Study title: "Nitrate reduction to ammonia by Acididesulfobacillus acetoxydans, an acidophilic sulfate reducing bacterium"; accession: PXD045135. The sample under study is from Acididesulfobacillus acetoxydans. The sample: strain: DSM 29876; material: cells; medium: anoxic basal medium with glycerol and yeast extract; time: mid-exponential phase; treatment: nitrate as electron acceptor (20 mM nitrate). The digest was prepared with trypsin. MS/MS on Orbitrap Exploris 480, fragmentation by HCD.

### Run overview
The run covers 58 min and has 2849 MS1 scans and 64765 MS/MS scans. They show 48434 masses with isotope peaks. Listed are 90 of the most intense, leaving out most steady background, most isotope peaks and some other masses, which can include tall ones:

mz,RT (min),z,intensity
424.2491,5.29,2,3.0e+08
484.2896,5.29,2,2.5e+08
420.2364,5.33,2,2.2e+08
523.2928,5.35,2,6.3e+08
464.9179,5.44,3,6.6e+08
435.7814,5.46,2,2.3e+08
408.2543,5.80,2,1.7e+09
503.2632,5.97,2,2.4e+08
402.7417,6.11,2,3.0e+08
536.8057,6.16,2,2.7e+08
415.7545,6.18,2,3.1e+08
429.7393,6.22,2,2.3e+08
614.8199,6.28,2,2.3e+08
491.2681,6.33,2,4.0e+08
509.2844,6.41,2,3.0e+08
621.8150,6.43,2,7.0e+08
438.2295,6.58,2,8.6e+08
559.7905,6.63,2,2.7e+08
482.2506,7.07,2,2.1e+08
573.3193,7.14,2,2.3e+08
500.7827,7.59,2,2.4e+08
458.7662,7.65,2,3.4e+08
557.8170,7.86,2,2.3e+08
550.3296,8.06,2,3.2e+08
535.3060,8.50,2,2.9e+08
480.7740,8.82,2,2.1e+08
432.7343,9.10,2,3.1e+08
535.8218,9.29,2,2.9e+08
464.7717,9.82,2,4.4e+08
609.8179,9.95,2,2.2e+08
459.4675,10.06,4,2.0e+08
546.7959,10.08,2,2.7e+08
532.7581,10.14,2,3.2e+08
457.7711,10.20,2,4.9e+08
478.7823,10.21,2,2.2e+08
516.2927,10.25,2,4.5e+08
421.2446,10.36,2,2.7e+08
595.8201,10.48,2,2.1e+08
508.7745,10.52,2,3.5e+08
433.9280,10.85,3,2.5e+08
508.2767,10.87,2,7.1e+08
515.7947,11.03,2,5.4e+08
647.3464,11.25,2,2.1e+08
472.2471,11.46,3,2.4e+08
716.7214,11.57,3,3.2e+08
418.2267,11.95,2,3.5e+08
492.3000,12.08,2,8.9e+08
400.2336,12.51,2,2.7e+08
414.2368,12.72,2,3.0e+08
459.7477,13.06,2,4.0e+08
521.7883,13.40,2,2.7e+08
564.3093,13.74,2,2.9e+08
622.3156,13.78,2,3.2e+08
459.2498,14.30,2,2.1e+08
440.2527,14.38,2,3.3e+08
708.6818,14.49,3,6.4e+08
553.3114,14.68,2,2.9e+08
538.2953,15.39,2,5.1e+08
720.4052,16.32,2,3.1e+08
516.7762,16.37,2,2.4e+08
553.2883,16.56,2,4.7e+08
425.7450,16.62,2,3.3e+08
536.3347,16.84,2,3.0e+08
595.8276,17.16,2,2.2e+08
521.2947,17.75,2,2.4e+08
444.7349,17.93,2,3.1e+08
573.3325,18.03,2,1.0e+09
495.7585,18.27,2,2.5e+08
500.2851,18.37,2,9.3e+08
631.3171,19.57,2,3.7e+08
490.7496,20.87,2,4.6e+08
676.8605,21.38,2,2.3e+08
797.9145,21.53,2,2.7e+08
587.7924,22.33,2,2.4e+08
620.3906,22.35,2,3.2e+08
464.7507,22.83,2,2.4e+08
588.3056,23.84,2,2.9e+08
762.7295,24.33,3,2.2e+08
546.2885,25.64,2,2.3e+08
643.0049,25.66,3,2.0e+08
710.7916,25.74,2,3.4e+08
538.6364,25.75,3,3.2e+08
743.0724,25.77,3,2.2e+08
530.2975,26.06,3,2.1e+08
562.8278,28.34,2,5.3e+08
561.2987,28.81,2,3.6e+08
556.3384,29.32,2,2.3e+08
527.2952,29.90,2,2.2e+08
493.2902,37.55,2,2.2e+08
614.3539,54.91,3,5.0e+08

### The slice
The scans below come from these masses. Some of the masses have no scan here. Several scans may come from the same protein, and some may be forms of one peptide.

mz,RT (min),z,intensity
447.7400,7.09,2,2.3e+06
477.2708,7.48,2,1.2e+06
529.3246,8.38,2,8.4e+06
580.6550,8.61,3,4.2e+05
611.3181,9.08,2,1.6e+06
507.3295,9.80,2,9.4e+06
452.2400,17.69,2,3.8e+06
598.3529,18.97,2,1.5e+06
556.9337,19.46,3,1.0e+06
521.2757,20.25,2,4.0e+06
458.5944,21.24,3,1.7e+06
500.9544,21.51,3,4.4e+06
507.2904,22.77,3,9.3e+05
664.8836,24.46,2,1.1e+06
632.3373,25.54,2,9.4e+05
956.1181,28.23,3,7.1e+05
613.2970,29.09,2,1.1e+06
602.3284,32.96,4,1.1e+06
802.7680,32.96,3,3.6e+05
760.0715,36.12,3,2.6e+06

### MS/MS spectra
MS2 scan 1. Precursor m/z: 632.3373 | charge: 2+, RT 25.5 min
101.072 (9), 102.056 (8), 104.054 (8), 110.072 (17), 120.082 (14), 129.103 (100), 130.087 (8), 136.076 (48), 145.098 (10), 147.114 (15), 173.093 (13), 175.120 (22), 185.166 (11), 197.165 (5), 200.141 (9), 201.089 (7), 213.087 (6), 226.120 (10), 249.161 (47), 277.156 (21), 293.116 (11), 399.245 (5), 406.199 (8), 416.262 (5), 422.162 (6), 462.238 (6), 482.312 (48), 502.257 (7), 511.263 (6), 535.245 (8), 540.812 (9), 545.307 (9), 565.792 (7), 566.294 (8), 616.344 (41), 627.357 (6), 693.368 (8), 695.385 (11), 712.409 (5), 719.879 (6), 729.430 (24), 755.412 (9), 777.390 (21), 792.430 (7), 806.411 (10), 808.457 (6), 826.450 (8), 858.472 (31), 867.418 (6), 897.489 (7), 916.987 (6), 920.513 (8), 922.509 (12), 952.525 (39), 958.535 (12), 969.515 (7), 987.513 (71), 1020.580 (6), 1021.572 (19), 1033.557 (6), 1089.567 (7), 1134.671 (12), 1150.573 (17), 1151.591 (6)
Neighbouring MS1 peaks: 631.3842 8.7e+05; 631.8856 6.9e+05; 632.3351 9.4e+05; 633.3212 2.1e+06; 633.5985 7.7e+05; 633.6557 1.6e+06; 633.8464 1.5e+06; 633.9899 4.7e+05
Annotation: 175.120 y1, 416.262 y3, 545.307 y4, 616.344 y5, 729.430 y6, 858.472 y7, 987.513 y8, 1150.573 y9, 277.156 b2, 406.199 b3, 535.245 b4, 249.161 a2, 101.072 immonium Q, 102.056 immonium E, 136.076 immonium Y
Top hit: IYEEIAEQLR
Confidence: 99%
Not ruled out: none found

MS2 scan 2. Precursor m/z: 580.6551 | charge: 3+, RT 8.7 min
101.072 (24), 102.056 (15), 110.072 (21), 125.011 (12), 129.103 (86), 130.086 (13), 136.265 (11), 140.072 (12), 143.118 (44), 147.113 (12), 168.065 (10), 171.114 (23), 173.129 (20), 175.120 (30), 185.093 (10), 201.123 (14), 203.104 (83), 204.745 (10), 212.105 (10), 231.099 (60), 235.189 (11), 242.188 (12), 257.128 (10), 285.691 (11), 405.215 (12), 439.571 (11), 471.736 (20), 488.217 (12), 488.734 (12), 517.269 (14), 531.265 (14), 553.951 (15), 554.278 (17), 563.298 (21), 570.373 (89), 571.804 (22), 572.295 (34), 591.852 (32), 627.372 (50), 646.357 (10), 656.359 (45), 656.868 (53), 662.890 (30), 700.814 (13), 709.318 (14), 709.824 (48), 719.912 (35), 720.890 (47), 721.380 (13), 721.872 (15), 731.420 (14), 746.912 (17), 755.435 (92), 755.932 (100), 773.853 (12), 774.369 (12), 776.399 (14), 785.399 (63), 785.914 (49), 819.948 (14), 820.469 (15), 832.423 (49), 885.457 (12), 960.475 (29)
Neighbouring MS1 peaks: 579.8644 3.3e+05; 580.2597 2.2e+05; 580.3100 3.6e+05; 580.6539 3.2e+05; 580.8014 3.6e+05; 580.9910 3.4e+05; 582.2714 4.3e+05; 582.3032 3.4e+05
Annotation: 147.113 y1, 570.373 y5, 285.691 y5^2, 591.852 y11^2, 627.372 y12^2, 662.890 y13^2, 719.912 y14^2, 755.435 y15^2, 819.948 y16^2, 231.099 b2, 129.103 y1-H2O, 130.086 y1-NH3, 746.912 y15-NH3^2, 203.104 a2, 257.128 int. ANA, 101.072 immonium Q, 102.056 immonium E, 755.932 y15^2 isotope
Top hit: TEANAAGGQEKIPIGRK
Confidence: 99%
Not ruled out: none found

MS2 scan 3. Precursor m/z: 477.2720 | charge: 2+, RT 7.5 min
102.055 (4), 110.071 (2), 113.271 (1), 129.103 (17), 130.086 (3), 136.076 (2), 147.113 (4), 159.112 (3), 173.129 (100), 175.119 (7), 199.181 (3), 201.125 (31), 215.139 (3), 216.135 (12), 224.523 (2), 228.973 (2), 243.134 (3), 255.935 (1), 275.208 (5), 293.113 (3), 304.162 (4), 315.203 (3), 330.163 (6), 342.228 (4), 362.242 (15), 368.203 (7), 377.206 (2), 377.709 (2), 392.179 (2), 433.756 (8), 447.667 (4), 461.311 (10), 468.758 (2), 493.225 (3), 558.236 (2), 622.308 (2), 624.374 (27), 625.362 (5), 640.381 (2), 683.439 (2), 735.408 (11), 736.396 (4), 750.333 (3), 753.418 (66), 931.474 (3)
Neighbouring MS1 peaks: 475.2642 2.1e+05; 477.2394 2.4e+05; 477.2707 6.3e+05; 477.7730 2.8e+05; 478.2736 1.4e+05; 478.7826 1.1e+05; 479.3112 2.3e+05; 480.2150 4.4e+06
Annotation: -
Top hit: unidentified

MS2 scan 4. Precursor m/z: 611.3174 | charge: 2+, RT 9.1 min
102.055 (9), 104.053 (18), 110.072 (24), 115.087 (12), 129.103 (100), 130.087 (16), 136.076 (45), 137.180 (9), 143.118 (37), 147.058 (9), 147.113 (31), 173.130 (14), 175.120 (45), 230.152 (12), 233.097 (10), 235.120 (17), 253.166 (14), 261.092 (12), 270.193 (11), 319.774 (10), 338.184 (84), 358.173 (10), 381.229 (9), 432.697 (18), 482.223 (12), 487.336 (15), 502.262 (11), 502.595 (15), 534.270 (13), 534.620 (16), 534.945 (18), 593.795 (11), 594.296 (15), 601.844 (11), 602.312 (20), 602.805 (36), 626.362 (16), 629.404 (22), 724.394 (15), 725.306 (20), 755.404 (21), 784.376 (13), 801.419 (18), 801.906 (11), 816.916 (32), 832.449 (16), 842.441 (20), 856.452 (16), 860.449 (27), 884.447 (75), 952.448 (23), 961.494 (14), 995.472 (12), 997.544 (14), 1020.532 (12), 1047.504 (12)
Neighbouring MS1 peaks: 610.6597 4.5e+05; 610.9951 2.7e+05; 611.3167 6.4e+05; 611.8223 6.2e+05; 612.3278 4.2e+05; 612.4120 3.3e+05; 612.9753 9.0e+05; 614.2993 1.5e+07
Annotation: 175.120 y1, 338.184 y2, 725.306 y5, 952.448 y7, 270.193 b2, 626.362 b5, 755.404 b6, 884.447 b7, 1047.504 b8, 253.166 b2-NH3, 381.229 b3-NH3, 856.452 a7, 602.312 p-H2O^2, 602.805 p-NH3^2, 102.055 immonium E, 136.076 immonium Y
Top hit: LRQVEEEYR
Confidence: 99%
Not ruled out: none found

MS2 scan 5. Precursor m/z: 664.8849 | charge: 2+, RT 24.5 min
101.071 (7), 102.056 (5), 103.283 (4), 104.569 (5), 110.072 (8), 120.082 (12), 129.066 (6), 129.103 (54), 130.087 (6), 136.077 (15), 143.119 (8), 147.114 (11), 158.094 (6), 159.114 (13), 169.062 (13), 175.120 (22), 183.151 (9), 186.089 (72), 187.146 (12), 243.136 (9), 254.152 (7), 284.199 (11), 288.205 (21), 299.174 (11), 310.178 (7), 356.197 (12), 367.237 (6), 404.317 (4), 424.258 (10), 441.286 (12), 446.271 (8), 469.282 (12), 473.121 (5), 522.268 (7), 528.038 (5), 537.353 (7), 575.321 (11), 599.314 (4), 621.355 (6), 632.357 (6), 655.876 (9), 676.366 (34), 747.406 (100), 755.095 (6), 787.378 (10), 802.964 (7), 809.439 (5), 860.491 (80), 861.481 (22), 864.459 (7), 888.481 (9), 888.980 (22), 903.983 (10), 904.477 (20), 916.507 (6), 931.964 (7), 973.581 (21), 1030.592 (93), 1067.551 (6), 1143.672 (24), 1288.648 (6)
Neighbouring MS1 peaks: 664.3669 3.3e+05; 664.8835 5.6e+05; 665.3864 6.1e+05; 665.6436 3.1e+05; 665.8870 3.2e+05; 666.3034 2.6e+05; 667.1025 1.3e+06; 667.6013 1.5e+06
Annotation: 175.120 y1, 446.271 y4, 575.321 y5, 676.366 y6, 747.406 y7, 860.491 y8, 973.581 y9, 1030.592 y10, 1143.672 y11, 186.089 b2, 299.174 b3, 356.197 b4, 469.282 b5, 169.062 b2-NH3, 158.094 a2, 441.286 a5, 655.876 p-H2O^2, 284.199 int. IGL, 101.071 immonium Q, 102.056 immonium E
Top hit: GQIGLIATEATVR
Confidence: 99%
Not ruled out: none found

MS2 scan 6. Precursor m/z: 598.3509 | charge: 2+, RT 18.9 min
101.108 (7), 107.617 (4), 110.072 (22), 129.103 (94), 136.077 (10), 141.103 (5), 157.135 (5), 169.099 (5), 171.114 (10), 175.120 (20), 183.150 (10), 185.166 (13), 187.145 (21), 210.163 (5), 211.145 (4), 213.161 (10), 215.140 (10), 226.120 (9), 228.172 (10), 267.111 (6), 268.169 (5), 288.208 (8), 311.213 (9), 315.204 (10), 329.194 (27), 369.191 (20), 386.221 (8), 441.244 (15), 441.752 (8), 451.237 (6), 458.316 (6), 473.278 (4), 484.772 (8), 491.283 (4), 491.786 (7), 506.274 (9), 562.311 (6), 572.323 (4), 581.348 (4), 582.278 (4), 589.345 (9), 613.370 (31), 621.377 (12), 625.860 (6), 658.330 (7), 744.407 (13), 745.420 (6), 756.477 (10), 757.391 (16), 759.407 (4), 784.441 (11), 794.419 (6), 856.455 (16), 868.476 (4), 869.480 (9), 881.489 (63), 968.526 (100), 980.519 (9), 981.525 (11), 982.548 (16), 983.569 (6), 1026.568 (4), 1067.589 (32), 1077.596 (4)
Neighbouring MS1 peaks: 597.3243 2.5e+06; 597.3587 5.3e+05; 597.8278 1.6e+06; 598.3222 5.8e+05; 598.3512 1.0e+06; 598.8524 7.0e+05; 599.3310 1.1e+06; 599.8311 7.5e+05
Annotation: 175.120 y1, 458.316 y4, 621.377 y5, 784.441 y6, 881.489 y7, 441.244 y7^2, 968.526 y8, 484.772 y8^2, 1067.589 y9, 228.172 b2, 315.204 b3, 210.163 b2-H2O, 211.145 b2-NH3, 101.108 a1, 589.345 p-H2O^2, 136.077 immonium Y
Top hit: KVSPYYVLAR
Confidence: 99%
Not ruled out: none found

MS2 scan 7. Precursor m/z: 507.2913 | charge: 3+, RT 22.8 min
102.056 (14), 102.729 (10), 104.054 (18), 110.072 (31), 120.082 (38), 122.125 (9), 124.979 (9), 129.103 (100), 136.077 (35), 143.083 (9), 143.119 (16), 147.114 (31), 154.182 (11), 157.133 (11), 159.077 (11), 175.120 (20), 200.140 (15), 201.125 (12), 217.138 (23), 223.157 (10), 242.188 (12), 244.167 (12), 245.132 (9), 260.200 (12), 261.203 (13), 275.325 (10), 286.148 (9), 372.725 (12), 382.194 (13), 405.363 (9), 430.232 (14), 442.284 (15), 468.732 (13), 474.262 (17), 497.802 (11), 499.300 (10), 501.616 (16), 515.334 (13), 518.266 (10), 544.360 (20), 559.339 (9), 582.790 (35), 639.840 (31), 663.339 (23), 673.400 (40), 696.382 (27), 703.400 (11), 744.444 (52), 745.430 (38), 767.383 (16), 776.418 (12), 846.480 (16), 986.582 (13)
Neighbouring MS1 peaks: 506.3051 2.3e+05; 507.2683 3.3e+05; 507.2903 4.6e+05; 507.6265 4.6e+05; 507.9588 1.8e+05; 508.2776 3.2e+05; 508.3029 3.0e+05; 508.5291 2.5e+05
Annotation: 147.114 y1, 544.360 y4, 673.400 y5, 744.444 y6, 372.725 y6^2, 986.582 y8, 639.840 y10^2, 696.382 y11^2, 242.188 b2, 663.339 b5, 776.418 b6, 129.103 y1-H2O, 200.140 y3-NH3^2, 501.616 p-NH3^3, 102.056 immonium E, 136.077 immonium Y
Top hit: KIYEEIAEQLRK
Confidence: 99%
Not ruled out: none found

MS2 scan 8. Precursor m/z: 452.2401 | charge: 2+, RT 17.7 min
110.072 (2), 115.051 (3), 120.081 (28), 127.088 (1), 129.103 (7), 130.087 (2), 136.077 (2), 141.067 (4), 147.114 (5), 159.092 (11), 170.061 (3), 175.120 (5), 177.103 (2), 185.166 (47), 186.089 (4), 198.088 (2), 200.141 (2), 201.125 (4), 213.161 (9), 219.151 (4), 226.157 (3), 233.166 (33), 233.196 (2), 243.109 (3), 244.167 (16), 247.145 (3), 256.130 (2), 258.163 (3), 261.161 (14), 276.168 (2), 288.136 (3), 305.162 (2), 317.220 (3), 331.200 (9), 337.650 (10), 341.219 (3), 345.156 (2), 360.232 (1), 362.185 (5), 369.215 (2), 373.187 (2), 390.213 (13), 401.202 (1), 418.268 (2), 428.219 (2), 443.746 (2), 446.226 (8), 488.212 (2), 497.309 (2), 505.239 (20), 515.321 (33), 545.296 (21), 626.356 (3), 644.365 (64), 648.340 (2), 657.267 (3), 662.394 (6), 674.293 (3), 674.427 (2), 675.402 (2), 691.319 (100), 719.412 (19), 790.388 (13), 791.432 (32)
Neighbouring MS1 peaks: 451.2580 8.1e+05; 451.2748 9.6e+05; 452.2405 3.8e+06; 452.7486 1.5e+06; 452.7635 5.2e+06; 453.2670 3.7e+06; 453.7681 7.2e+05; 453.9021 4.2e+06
Annotation: 175.120 y1, 276.168 y2, 390.213 y3, 505.239 y4, 691.319 y5, 790.388 y6, 213.161 b2, 373.187 y3-NH3, 488.212 y4-NH3, 674.293 y5-NH3, 337.650 y5-NH3^2, 185.166 a2, 159.092 immonium W
Top hit: LVWDNTR
Confidence: 99%
Not ruled out: none found
Another precursor seems to contribute: GGAGFPTGLK, 2+, precursor 452.75. Ions: 115.051 b2, 147.114 y1, 186.089 b3, 243.109 b4, 317.220 y3, 418.268 y4, 515.321 y5, 662.394 y6, 719.412 y7

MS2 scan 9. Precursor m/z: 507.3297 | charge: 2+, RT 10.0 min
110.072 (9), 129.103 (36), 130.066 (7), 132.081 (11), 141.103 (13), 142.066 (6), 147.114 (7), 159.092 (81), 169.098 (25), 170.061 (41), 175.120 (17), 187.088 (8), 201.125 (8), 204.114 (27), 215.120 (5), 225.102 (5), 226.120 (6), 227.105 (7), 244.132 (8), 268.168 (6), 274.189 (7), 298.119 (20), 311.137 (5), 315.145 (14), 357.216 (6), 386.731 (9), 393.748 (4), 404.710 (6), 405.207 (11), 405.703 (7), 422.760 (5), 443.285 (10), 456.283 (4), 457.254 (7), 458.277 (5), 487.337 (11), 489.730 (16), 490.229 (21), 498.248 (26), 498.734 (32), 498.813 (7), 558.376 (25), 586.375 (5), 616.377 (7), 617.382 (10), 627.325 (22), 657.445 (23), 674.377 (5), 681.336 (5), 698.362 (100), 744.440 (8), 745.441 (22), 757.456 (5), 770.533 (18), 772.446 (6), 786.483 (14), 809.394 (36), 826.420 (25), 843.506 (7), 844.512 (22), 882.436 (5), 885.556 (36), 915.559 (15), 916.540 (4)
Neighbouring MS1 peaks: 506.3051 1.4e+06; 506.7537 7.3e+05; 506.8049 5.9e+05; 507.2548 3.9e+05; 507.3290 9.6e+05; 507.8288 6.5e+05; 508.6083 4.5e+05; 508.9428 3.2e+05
Annotation: 147.114 y1, 487.337 y4, 558.376 y5, 657.445 y6, 770.533 y7, 885.556 y8, 443.285 y8^2, 244.132 b2, 357.216 b3, 456.283 b4, 129.103 y1-H2O, 226.120 b2-H2O, 227.105 b2-NH3, 498.813 p-NH3^2
Top hit: KDIVAALRK
Confidence: 99%
Not ruled out: none found

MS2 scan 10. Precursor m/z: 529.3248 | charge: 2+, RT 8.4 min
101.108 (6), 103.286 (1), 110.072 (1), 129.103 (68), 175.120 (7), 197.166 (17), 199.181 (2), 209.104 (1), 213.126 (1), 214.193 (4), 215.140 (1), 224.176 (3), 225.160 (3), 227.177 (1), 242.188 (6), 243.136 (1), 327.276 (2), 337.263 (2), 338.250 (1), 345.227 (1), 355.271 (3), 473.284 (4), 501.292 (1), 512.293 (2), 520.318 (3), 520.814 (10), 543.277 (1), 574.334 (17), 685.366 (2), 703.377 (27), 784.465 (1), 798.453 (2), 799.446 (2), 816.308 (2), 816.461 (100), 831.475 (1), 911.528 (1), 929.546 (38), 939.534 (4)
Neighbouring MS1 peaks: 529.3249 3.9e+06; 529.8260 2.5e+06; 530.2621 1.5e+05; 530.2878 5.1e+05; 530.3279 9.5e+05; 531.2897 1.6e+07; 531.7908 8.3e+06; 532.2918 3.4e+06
Annotation: 175.120 y1, 345.227 y3, 473.284 y4, 574.334 y5, 703.377 y6, 816.461 y7, 929.546 y8, 242.188 b2, 355.271 b3, 784.465 b7, 685.366 y6-H2O, 798.453 y7-H2O, 911.528 y8-H2O, 224.176 b2-H2O, 225.160 b2-NH3, 337.263 b3-H2O, 101.108 a1, 214.193 a2, 327.276 a3, 520.318 p-H2O^2, 520.814 p-NH3^2, 199.181 int. IL-CO, 215.140 int. LE-CO, 227.177 int. IL, 243.136 int. LE
Top hit: KILETQAVR
Confidence: 99%
Not ruled out: none found

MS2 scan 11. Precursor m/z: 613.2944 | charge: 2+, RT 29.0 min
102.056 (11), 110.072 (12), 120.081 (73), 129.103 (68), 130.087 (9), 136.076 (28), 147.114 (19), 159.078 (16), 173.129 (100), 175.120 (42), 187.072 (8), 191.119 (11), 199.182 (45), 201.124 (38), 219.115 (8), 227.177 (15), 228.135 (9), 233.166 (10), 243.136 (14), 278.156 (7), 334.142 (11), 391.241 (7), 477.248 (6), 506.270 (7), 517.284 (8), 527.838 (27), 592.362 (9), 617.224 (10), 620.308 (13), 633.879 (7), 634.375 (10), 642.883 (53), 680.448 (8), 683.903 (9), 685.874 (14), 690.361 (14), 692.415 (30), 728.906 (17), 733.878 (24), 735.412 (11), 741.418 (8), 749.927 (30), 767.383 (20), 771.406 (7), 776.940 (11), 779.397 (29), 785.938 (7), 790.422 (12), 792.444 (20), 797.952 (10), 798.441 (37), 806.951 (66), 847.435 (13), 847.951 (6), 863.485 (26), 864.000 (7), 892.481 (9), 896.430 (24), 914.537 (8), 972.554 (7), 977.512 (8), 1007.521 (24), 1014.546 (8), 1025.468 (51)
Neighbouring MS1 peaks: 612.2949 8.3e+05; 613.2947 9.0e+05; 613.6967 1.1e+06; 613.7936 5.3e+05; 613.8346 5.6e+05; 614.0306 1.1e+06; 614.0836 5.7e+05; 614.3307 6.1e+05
Annotation: 147.114 y1, 278.156 y2, 391.241 y3, 506.270 y4, 620.308 y5, 767.383 y6, 896.430 y7, 1025.468 y8, 201.124 b2, 129.103 y1-H2O, 130.087 y1-NH3, 173.129 a2, 102.056 immonium E, 120.081 immonium F
Top hit: SLEEFNDLMK
Confidence: 99%
Not ruled out: none found

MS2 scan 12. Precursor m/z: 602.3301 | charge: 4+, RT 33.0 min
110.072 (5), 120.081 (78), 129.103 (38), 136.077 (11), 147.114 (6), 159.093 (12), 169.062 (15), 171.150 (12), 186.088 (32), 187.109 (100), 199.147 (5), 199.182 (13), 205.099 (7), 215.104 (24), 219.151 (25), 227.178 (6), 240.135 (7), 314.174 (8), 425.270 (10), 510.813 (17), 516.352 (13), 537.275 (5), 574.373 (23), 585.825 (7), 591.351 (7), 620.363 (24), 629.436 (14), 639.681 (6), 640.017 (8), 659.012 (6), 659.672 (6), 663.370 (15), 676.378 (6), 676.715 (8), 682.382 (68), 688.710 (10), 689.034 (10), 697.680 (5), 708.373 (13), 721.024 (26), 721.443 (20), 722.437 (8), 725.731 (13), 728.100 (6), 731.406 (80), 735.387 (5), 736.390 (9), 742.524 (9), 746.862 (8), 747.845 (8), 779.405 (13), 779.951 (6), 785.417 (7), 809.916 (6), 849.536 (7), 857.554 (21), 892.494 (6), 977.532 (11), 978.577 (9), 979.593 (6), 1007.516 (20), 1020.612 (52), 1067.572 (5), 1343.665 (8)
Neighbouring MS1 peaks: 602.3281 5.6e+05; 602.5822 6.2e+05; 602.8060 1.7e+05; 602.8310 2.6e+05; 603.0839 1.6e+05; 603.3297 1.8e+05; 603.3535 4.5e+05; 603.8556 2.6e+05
Annotation: 147.114 y1, 574.373 y5, 721.443 y6, 849.536 y7, 425.270 y7^2, 978.577 y8, 779.951 y13^2, 591.351 y15^3, 620.363 y16^3, 663.370 y17^3, 682.382 y18^3, 731.406 y19^3, 215.104 b2, 129.103 y1-H2O, 722.437 y12-H2O^2, 187.109 a2, 199.182 int. LL-CO, 205.099 int. FG, 227.178 int. LL, 120.081 immonium F
Top hit: DVFGESGRPQELLEKFGLTRK
Confidence: 99%
Not ruled out: none found

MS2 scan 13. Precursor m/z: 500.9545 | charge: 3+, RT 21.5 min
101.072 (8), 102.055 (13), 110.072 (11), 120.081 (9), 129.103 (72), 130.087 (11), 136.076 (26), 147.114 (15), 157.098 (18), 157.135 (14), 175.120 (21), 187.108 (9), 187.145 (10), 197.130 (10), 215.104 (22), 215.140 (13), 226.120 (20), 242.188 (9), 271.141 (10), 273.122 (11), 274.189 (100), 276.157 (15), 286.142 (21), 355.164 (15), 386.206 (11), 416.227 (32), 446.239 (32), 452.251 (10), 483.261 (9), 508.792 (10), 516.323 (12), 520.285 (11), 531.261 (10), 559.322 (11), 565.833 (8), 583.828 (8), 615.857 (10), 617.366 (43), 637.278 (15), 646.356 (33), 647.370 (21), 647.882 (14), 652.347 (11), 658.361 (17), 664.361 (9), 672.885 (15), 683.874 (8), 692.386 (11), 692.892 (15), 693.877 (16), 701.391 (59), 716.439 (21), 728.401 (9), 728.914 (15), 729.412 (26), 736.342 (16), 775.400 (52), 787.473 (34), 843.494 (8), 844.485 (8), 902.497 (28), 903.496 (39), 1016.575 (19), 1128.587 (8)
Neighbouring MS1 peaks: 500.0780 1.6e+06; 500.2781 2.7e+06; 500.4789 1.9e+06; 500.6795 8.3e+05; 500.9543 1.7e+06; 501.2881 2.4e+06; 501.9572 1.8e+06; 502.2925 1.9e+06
Annotation: 175.120 y1, 274.189 y2, 446.239 y4, 559.322 y5, 646.356 y6, 775.400 y7, 903.496 y8, 452.251 y8^2, 1016.575 y9, 508.792 y9^2, 615.857 y11^2, 672.885 y12^2, 701.391 y13^2, 157.098 b2, 271.141 b3, 664.361 y12-NH3^2, 692.386 y13-H2O^2, 355.164 b4-NH3, 129.103 a2, 187.108 int. DV-CO, 187.145 int. TL-CO, 197.130 int. TL-H2O, 215.104 int. DV, 215.140 int. TL, 242.188 int. LK, 273.122 int. GNT, 286.142 int. IGD, 386.206 int. GNTL, 102.055 immonium E, 692.892 y13-H2O^2 isotope
Top hit: VGNTLLKESIGDVR
Confidence: 99%
Not ruled out: none found

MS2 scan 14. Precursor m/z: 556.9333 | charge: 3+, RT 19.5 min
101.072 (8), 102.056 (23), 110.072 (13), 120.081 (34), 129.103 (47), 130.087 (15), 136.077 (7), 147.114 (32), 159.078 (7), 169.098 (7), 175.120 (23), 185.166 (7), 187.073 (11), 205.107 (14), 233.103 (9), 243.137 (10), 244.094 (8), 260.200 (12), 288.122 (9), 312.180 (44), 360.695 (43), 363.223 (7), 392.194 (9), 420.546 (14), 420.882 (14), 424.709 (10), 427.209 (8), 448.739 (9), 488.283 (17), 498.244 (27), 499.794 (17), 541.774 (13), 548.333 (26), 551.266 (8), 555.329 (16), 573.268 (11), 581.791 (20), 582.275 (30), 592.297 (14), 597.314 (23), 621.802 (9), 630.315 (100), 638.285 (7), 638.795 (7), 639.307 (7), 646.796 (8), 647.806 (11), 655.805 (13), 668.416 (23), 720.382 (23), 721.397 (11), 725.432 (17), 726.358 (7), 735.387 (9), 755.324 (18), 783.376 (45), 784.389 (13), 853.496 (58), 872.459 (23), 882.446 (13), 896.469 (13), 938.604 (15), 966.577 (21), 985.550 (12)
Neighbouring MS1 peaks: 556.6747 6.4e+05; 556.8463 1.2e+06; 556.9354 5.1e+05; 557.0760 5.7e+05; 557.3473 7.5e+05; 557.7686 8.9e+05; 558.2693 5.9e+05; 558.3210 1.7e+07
Annotation: 175.120 y1, 312.180 y2, 427.209 y3, 498.244 y4, 597.314 y5, 726.358 y6, 783.376 y7, 392.194 y7^2, 896.469 y8, 448.739 y8^2, 541.774 y10^2, 592.297 y11^2, 244.094 b2, 647.806 y12-H2O^2, 755.324 b7-H2O, 101.072 a1, 551.266 p-NH3^3, 288.122 int. ETG, 102.056 immonium E, 110.072 immonium H
Top hit: QDLETGELGEVADHR
Confidence: 99%
Not ruled out: none found
Another precursor seems to contribute: RVEGLLGQIK, 2+, precursor 556.85. Ions: 147.114 y1, 260.200 y2, 555.329 b5, 668.416 b6, 725.432 b7, 853.496 b8, 966.577 b9

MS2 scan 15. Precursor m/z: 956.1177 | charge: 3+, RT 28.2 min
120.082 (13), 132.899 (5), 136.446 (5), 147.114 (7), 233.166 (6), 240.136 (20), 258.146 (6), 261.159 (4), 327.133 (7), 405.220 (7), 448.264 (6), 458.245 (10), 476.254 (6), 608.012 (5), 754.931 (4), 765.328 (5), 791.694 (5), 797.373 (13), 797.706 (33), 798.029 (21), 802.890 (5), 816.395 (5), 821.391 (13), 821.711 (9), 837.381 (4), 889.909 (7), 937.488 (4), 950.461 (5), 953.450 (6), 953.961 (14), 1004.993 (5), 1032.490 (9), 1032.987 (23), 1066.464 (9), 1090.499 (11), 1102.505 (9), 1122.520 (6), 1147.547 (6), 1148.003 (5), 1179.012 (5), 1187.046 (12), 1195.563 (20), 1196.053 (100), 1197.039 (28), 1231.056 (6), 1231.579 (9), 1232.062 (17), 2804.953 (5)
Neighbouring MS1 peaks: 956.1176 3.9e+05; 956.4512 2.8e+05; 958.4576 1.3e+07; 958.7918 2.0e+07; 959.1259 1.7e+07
Annotation: 147.114 y1, 953.450 y18^2, 1032.490 y20^2, 1195.563 y23^2, 1231.056 y24^2, 258.146 b3, 405.220 b4, 476.254 b5, 1066.464 b22^2, 837.381 y15-NH3^2, 1187.046 y23-NH3^2, 240.136 b3-H2O, 458.245 b5-H2O, 327.133 int. PND, 120.082 immonium F, 1032.987 y20^2 isotope
Top hit: GSLFAPNDGTGASSPADDEEGRTMLEIK picked at isotope +1
Confidence: 80%
Not ruled out: GSLFAPN[Deamidated]DGTGASSPADDEEGRTMLEIK (10%)

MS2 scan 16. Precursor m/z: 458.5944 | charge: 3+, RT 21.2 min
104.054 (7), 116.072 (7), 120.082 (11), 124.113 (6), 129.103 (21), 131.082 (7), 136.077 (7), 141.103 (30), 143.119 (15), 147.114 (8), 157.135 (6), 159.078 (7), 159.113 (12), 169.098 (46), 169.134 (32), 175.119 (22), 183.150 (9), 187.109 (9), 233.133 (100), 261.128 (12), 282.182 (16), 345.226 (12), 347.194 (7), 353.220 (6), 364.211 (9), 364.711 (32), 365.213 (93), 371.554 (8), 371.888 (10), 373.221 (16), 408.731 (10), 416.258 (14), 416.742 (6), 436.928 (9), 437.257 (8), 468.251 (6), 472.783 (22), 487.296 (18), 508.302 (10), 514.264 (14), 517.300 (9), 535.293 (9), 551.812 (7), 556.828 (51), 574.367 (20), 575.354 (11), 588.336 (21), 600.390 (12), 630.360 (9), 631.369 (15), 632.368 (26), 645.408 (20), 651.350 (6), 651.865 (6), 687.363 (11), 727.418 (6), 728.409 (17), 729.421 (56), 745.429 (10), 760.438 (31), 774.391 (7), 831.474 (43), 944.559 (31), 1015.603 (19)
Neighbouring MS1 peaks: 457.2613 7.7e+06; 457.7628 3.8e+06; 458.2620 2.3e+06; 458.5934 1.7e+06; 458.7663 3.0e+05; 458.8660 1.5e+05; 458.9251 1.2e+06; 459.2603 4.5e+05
Annotation: 175.119 y1, 345.226 y3, 416.258 y4, 487.296 y5, 600.390 y6, 729.421 y7, 365.213 y7^2, 551.812 y10^2, 651.865 y12^2, 159.078 b2, 774.391 b7, 131.082 a2, 104.054 immonium M
Top hit: ASLMNKELAAVAR
Confidence: 99%
Not ruled out: none found
Another precursor seems to contribute: M[Oxidation]LPALADASALKR, 3+, precursor 458.26. Ions: 261.128 b2, 574.367 y5, 645.408 y6, 760.438 y7, 831.474 y8, 944.559 y9

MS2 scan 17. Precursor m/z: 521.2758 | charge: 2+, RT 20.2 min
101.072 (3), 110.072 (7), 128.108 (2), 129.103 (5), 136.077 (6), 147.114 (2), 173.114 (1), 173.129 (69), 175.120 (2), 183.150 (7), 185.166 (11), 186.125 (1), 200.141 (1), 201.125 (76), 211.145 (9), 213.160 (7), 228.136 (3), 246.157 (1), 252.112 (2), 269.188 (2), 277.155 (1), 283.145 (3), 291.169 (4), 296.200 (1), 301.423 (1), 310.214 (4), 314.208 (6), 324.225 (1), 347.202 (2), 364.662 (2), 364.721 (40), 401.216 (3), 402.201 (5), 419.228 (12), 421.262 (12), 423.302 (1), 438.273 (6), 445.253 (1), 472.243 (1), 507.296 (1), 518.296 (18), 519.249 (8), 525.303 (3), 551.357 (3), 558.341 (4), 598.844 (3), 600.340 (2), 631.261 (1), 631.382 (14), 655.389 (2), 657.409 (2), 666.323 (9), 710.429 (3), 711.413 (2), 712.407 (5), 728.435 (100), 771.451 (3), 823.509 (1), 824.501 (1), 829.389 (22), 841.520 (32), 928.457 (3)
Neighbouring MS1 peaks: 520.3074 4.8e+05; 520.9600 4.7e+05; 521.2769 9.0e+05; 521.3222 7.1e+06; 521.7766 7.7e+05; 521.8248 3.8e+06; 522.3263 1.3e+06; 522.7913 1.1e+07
Annotation: 175.120 y1, 246.157 y2, 347.202 y3, 519.249 y5, 666.323 y6, 829.389 y7, 928.457 y8, 213.160 b2, 185.166 a2, 136.077 immonium Y
Top hit: IVYFGDTAR
Confidence: 90%
Not ruled out: none found
Another precursor seems to contribute: TVLPLVQSGK, 2+, precursor 521.33. Ions: 147.114 y1, 201.125 b2, 291.169 y3, 314.208 b3, 419.228 y4, 518.296 y5, 631.382 y6, 728.435 y7, 841.520 y8

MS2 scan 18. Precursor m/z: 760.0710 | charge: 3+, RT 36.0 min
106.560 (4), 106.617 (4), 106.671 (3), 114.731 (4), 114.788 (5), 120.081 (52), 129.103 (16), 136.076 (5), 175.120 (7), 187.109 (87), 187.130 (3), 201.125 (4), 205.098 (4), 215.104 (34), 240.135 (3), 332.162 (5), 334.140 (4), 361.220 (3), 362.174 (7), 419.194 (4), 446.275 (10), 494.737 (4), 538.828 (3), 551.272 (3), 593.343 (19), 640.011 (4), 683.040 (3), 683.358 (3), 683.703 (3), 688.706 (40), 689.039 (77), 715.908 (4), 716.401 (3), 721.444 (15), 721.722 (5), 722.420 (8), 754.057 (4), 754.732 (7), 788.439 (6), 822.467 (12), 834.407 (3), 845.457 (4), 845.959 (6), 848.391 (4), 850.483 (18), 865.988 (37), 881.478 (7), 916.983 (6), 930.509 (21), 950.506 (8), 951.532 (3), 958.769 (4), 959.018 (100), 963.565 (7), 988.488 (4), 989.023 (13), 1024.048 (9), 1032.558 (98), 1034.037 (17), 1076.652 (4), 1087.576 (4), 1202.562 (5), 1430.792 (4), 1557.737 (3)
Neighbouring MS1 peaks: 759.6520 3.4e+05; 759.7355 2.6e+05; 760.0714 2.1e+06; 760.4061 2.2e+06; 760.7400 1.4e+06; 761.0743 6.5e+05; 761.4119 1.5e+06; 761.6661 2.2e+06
Against scan 12, the neutral mass is about 128.10 Da lighter. The peaks in common include that scan's b2. Shifted by that mass, divided by the ion's charge: that scan's y5 to 446.275 (y4 here), y6 to 593.343 (y5 here), y7 to 721.444 (y6 here), y7^2 to 361.220 (y6^2 here), y8 to 850.483 (y7 here).
Annotation: 175.120 y1, 446.275 y4, 593.343 y5, 721.444 y6, 361.220 y6^2, 850.483 y7, 963.565 y8, 1076.652 y9, 538.828 y9^2, 1430.792 y12, 715.908 y12^2, 822.467 y14^2, 865.988 y15^2, 930.509 y16^2, 959.018 y17^2, 1032.558 y18^2, 688.706 y18^3, 721.722 y19^3, 215.104 b2, 362.174 b3, 419.194 b4, 848.391 b8, 1202.562 b11, 1557.737 b14, 916.983 b16^2, 950.506 y17-NH3^2, 1024.048 y18-NH3^2, 187.109 a2, 754.057 p-H2O^3, 205.098 int. FG, 334.140 int. FGE, 120.081 immonium F, 689.039 y18^3 isotope
Top hit: DVFGESGRPQELLEKFGLTR
Confidence: 99%
Not ruled out: none found

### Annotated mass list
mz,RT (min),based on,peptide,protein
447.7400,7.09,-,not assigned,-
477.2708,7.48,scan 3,not assigned,-
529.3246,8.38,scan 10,KILETQAVR,GntR bacterial regulatory protein HTH signature (A0A8S0WGP5)
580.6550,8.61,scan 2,TEANAAGGQEKIPIGRK,"Exonuclease SbcCD, C subunit (A0A8S0X548)"
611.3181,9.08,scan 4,LRQVEEEYR,"Exonuclease SbcCD, C subunit (A0A8S0X548)"
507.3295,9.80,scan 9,KDIVAALRK,Transketolase C-terminal/Pyruvate-ferredoxin oxidoreductase domain II (A0A8S0VVK4)
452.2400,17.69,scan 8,LVWDNTR,"Exonuclease SbcCD, C subunit (A0A8S0X548)"
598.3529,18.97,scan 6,KVSPYYVLAR,"Exonuclease SbcCD, C subunit (A0A8S0X548)"
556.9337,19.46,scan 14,QDLETGELGEVADHR,GntR bacterial regulatory protein HTH signature (A0A8S0WGP5)
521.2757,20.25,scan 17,IVYFGDTAR,murI
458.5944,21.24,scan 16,ASLMNKELAAVAR,"Exonuclease SbcCD, C subunit (A0A8S0X548)"
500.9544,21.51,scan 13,VGNTLLKESIGDVR,murI
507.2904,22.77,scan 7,KIYEEIAEQLRK,GntR bacterial regulatory protein HTH signature (A0A8S0WGP5)
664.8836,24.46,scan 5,GQIGLIATEATVR,murI
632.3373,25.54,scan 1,IYEEIAEQLR,GntR bacterial regulatory protein HTH signature (A0A8S0WGP5)
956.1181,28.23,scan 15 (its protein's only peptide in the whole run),GSLFAPNDGTGASSPADDEEGRTMLEIK picked at isotope +1 (uncertain),Uncharacterized protein (A0A8S0VW31) (rests on one peptide)
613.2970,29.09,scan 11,SLEEFNDLMK,"Exonuclease SbcCD, C subunit (A0A8S0X548)"
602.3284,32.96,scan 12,DVFGESGRPQELLEKFGLTRK,Transketolase C-terminal/Pyruvate-ferredoxin oxidoreductase domain II (A0A8S0VVK4)
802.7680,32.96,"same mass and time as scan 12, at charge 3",DVFGESGRPQELLEKFGLTRK,Transketolase C-terminal/Pyruvate-ferredoxin oxidoreductase domain II (A0A8S0VVK4)
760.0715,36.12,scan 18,DVFGESGRPQELLEKFGLTR,Transketolase C-terminal/Pyruvate-ferredoxin oxidoreductase domain II (A0A8S0VVK4)

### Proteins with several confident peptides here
- Scans 1, 7, 10 and 14: 4 peptides of GntR bacterial regulatory protein HTH signature (DEACI_2580, A0A8S0WGP5). These scans cover residues 13-24, 108-116 and 139-153 of its 237 residues.
- Scans 2, 4, 6, 8, 11 and 16: 6 peptides of Exonuclease SbcCD, C subunit (DEACI_0471, A0A8S0X548). These scans cover residues 139-155, 187-196, 471-477, 786-794, 919-931 and 1172-1181 of its 1453 residues.
- Scans 5, 13 and 17: 3 peptides of Glutamate racemase (murI, A0A8S0XA50). These scans cover residues 34-42, 113-125 and 275-288 of its 294 residues.
- Scans 9, 12 and 18: 3 peptides of Transketolase C-terminal/Pyruvate-ferredoxin oxidoreductase domain II (DEACI_0330, A0A8S0VVK4). These scans cover residues 279-307 of its 313 residues.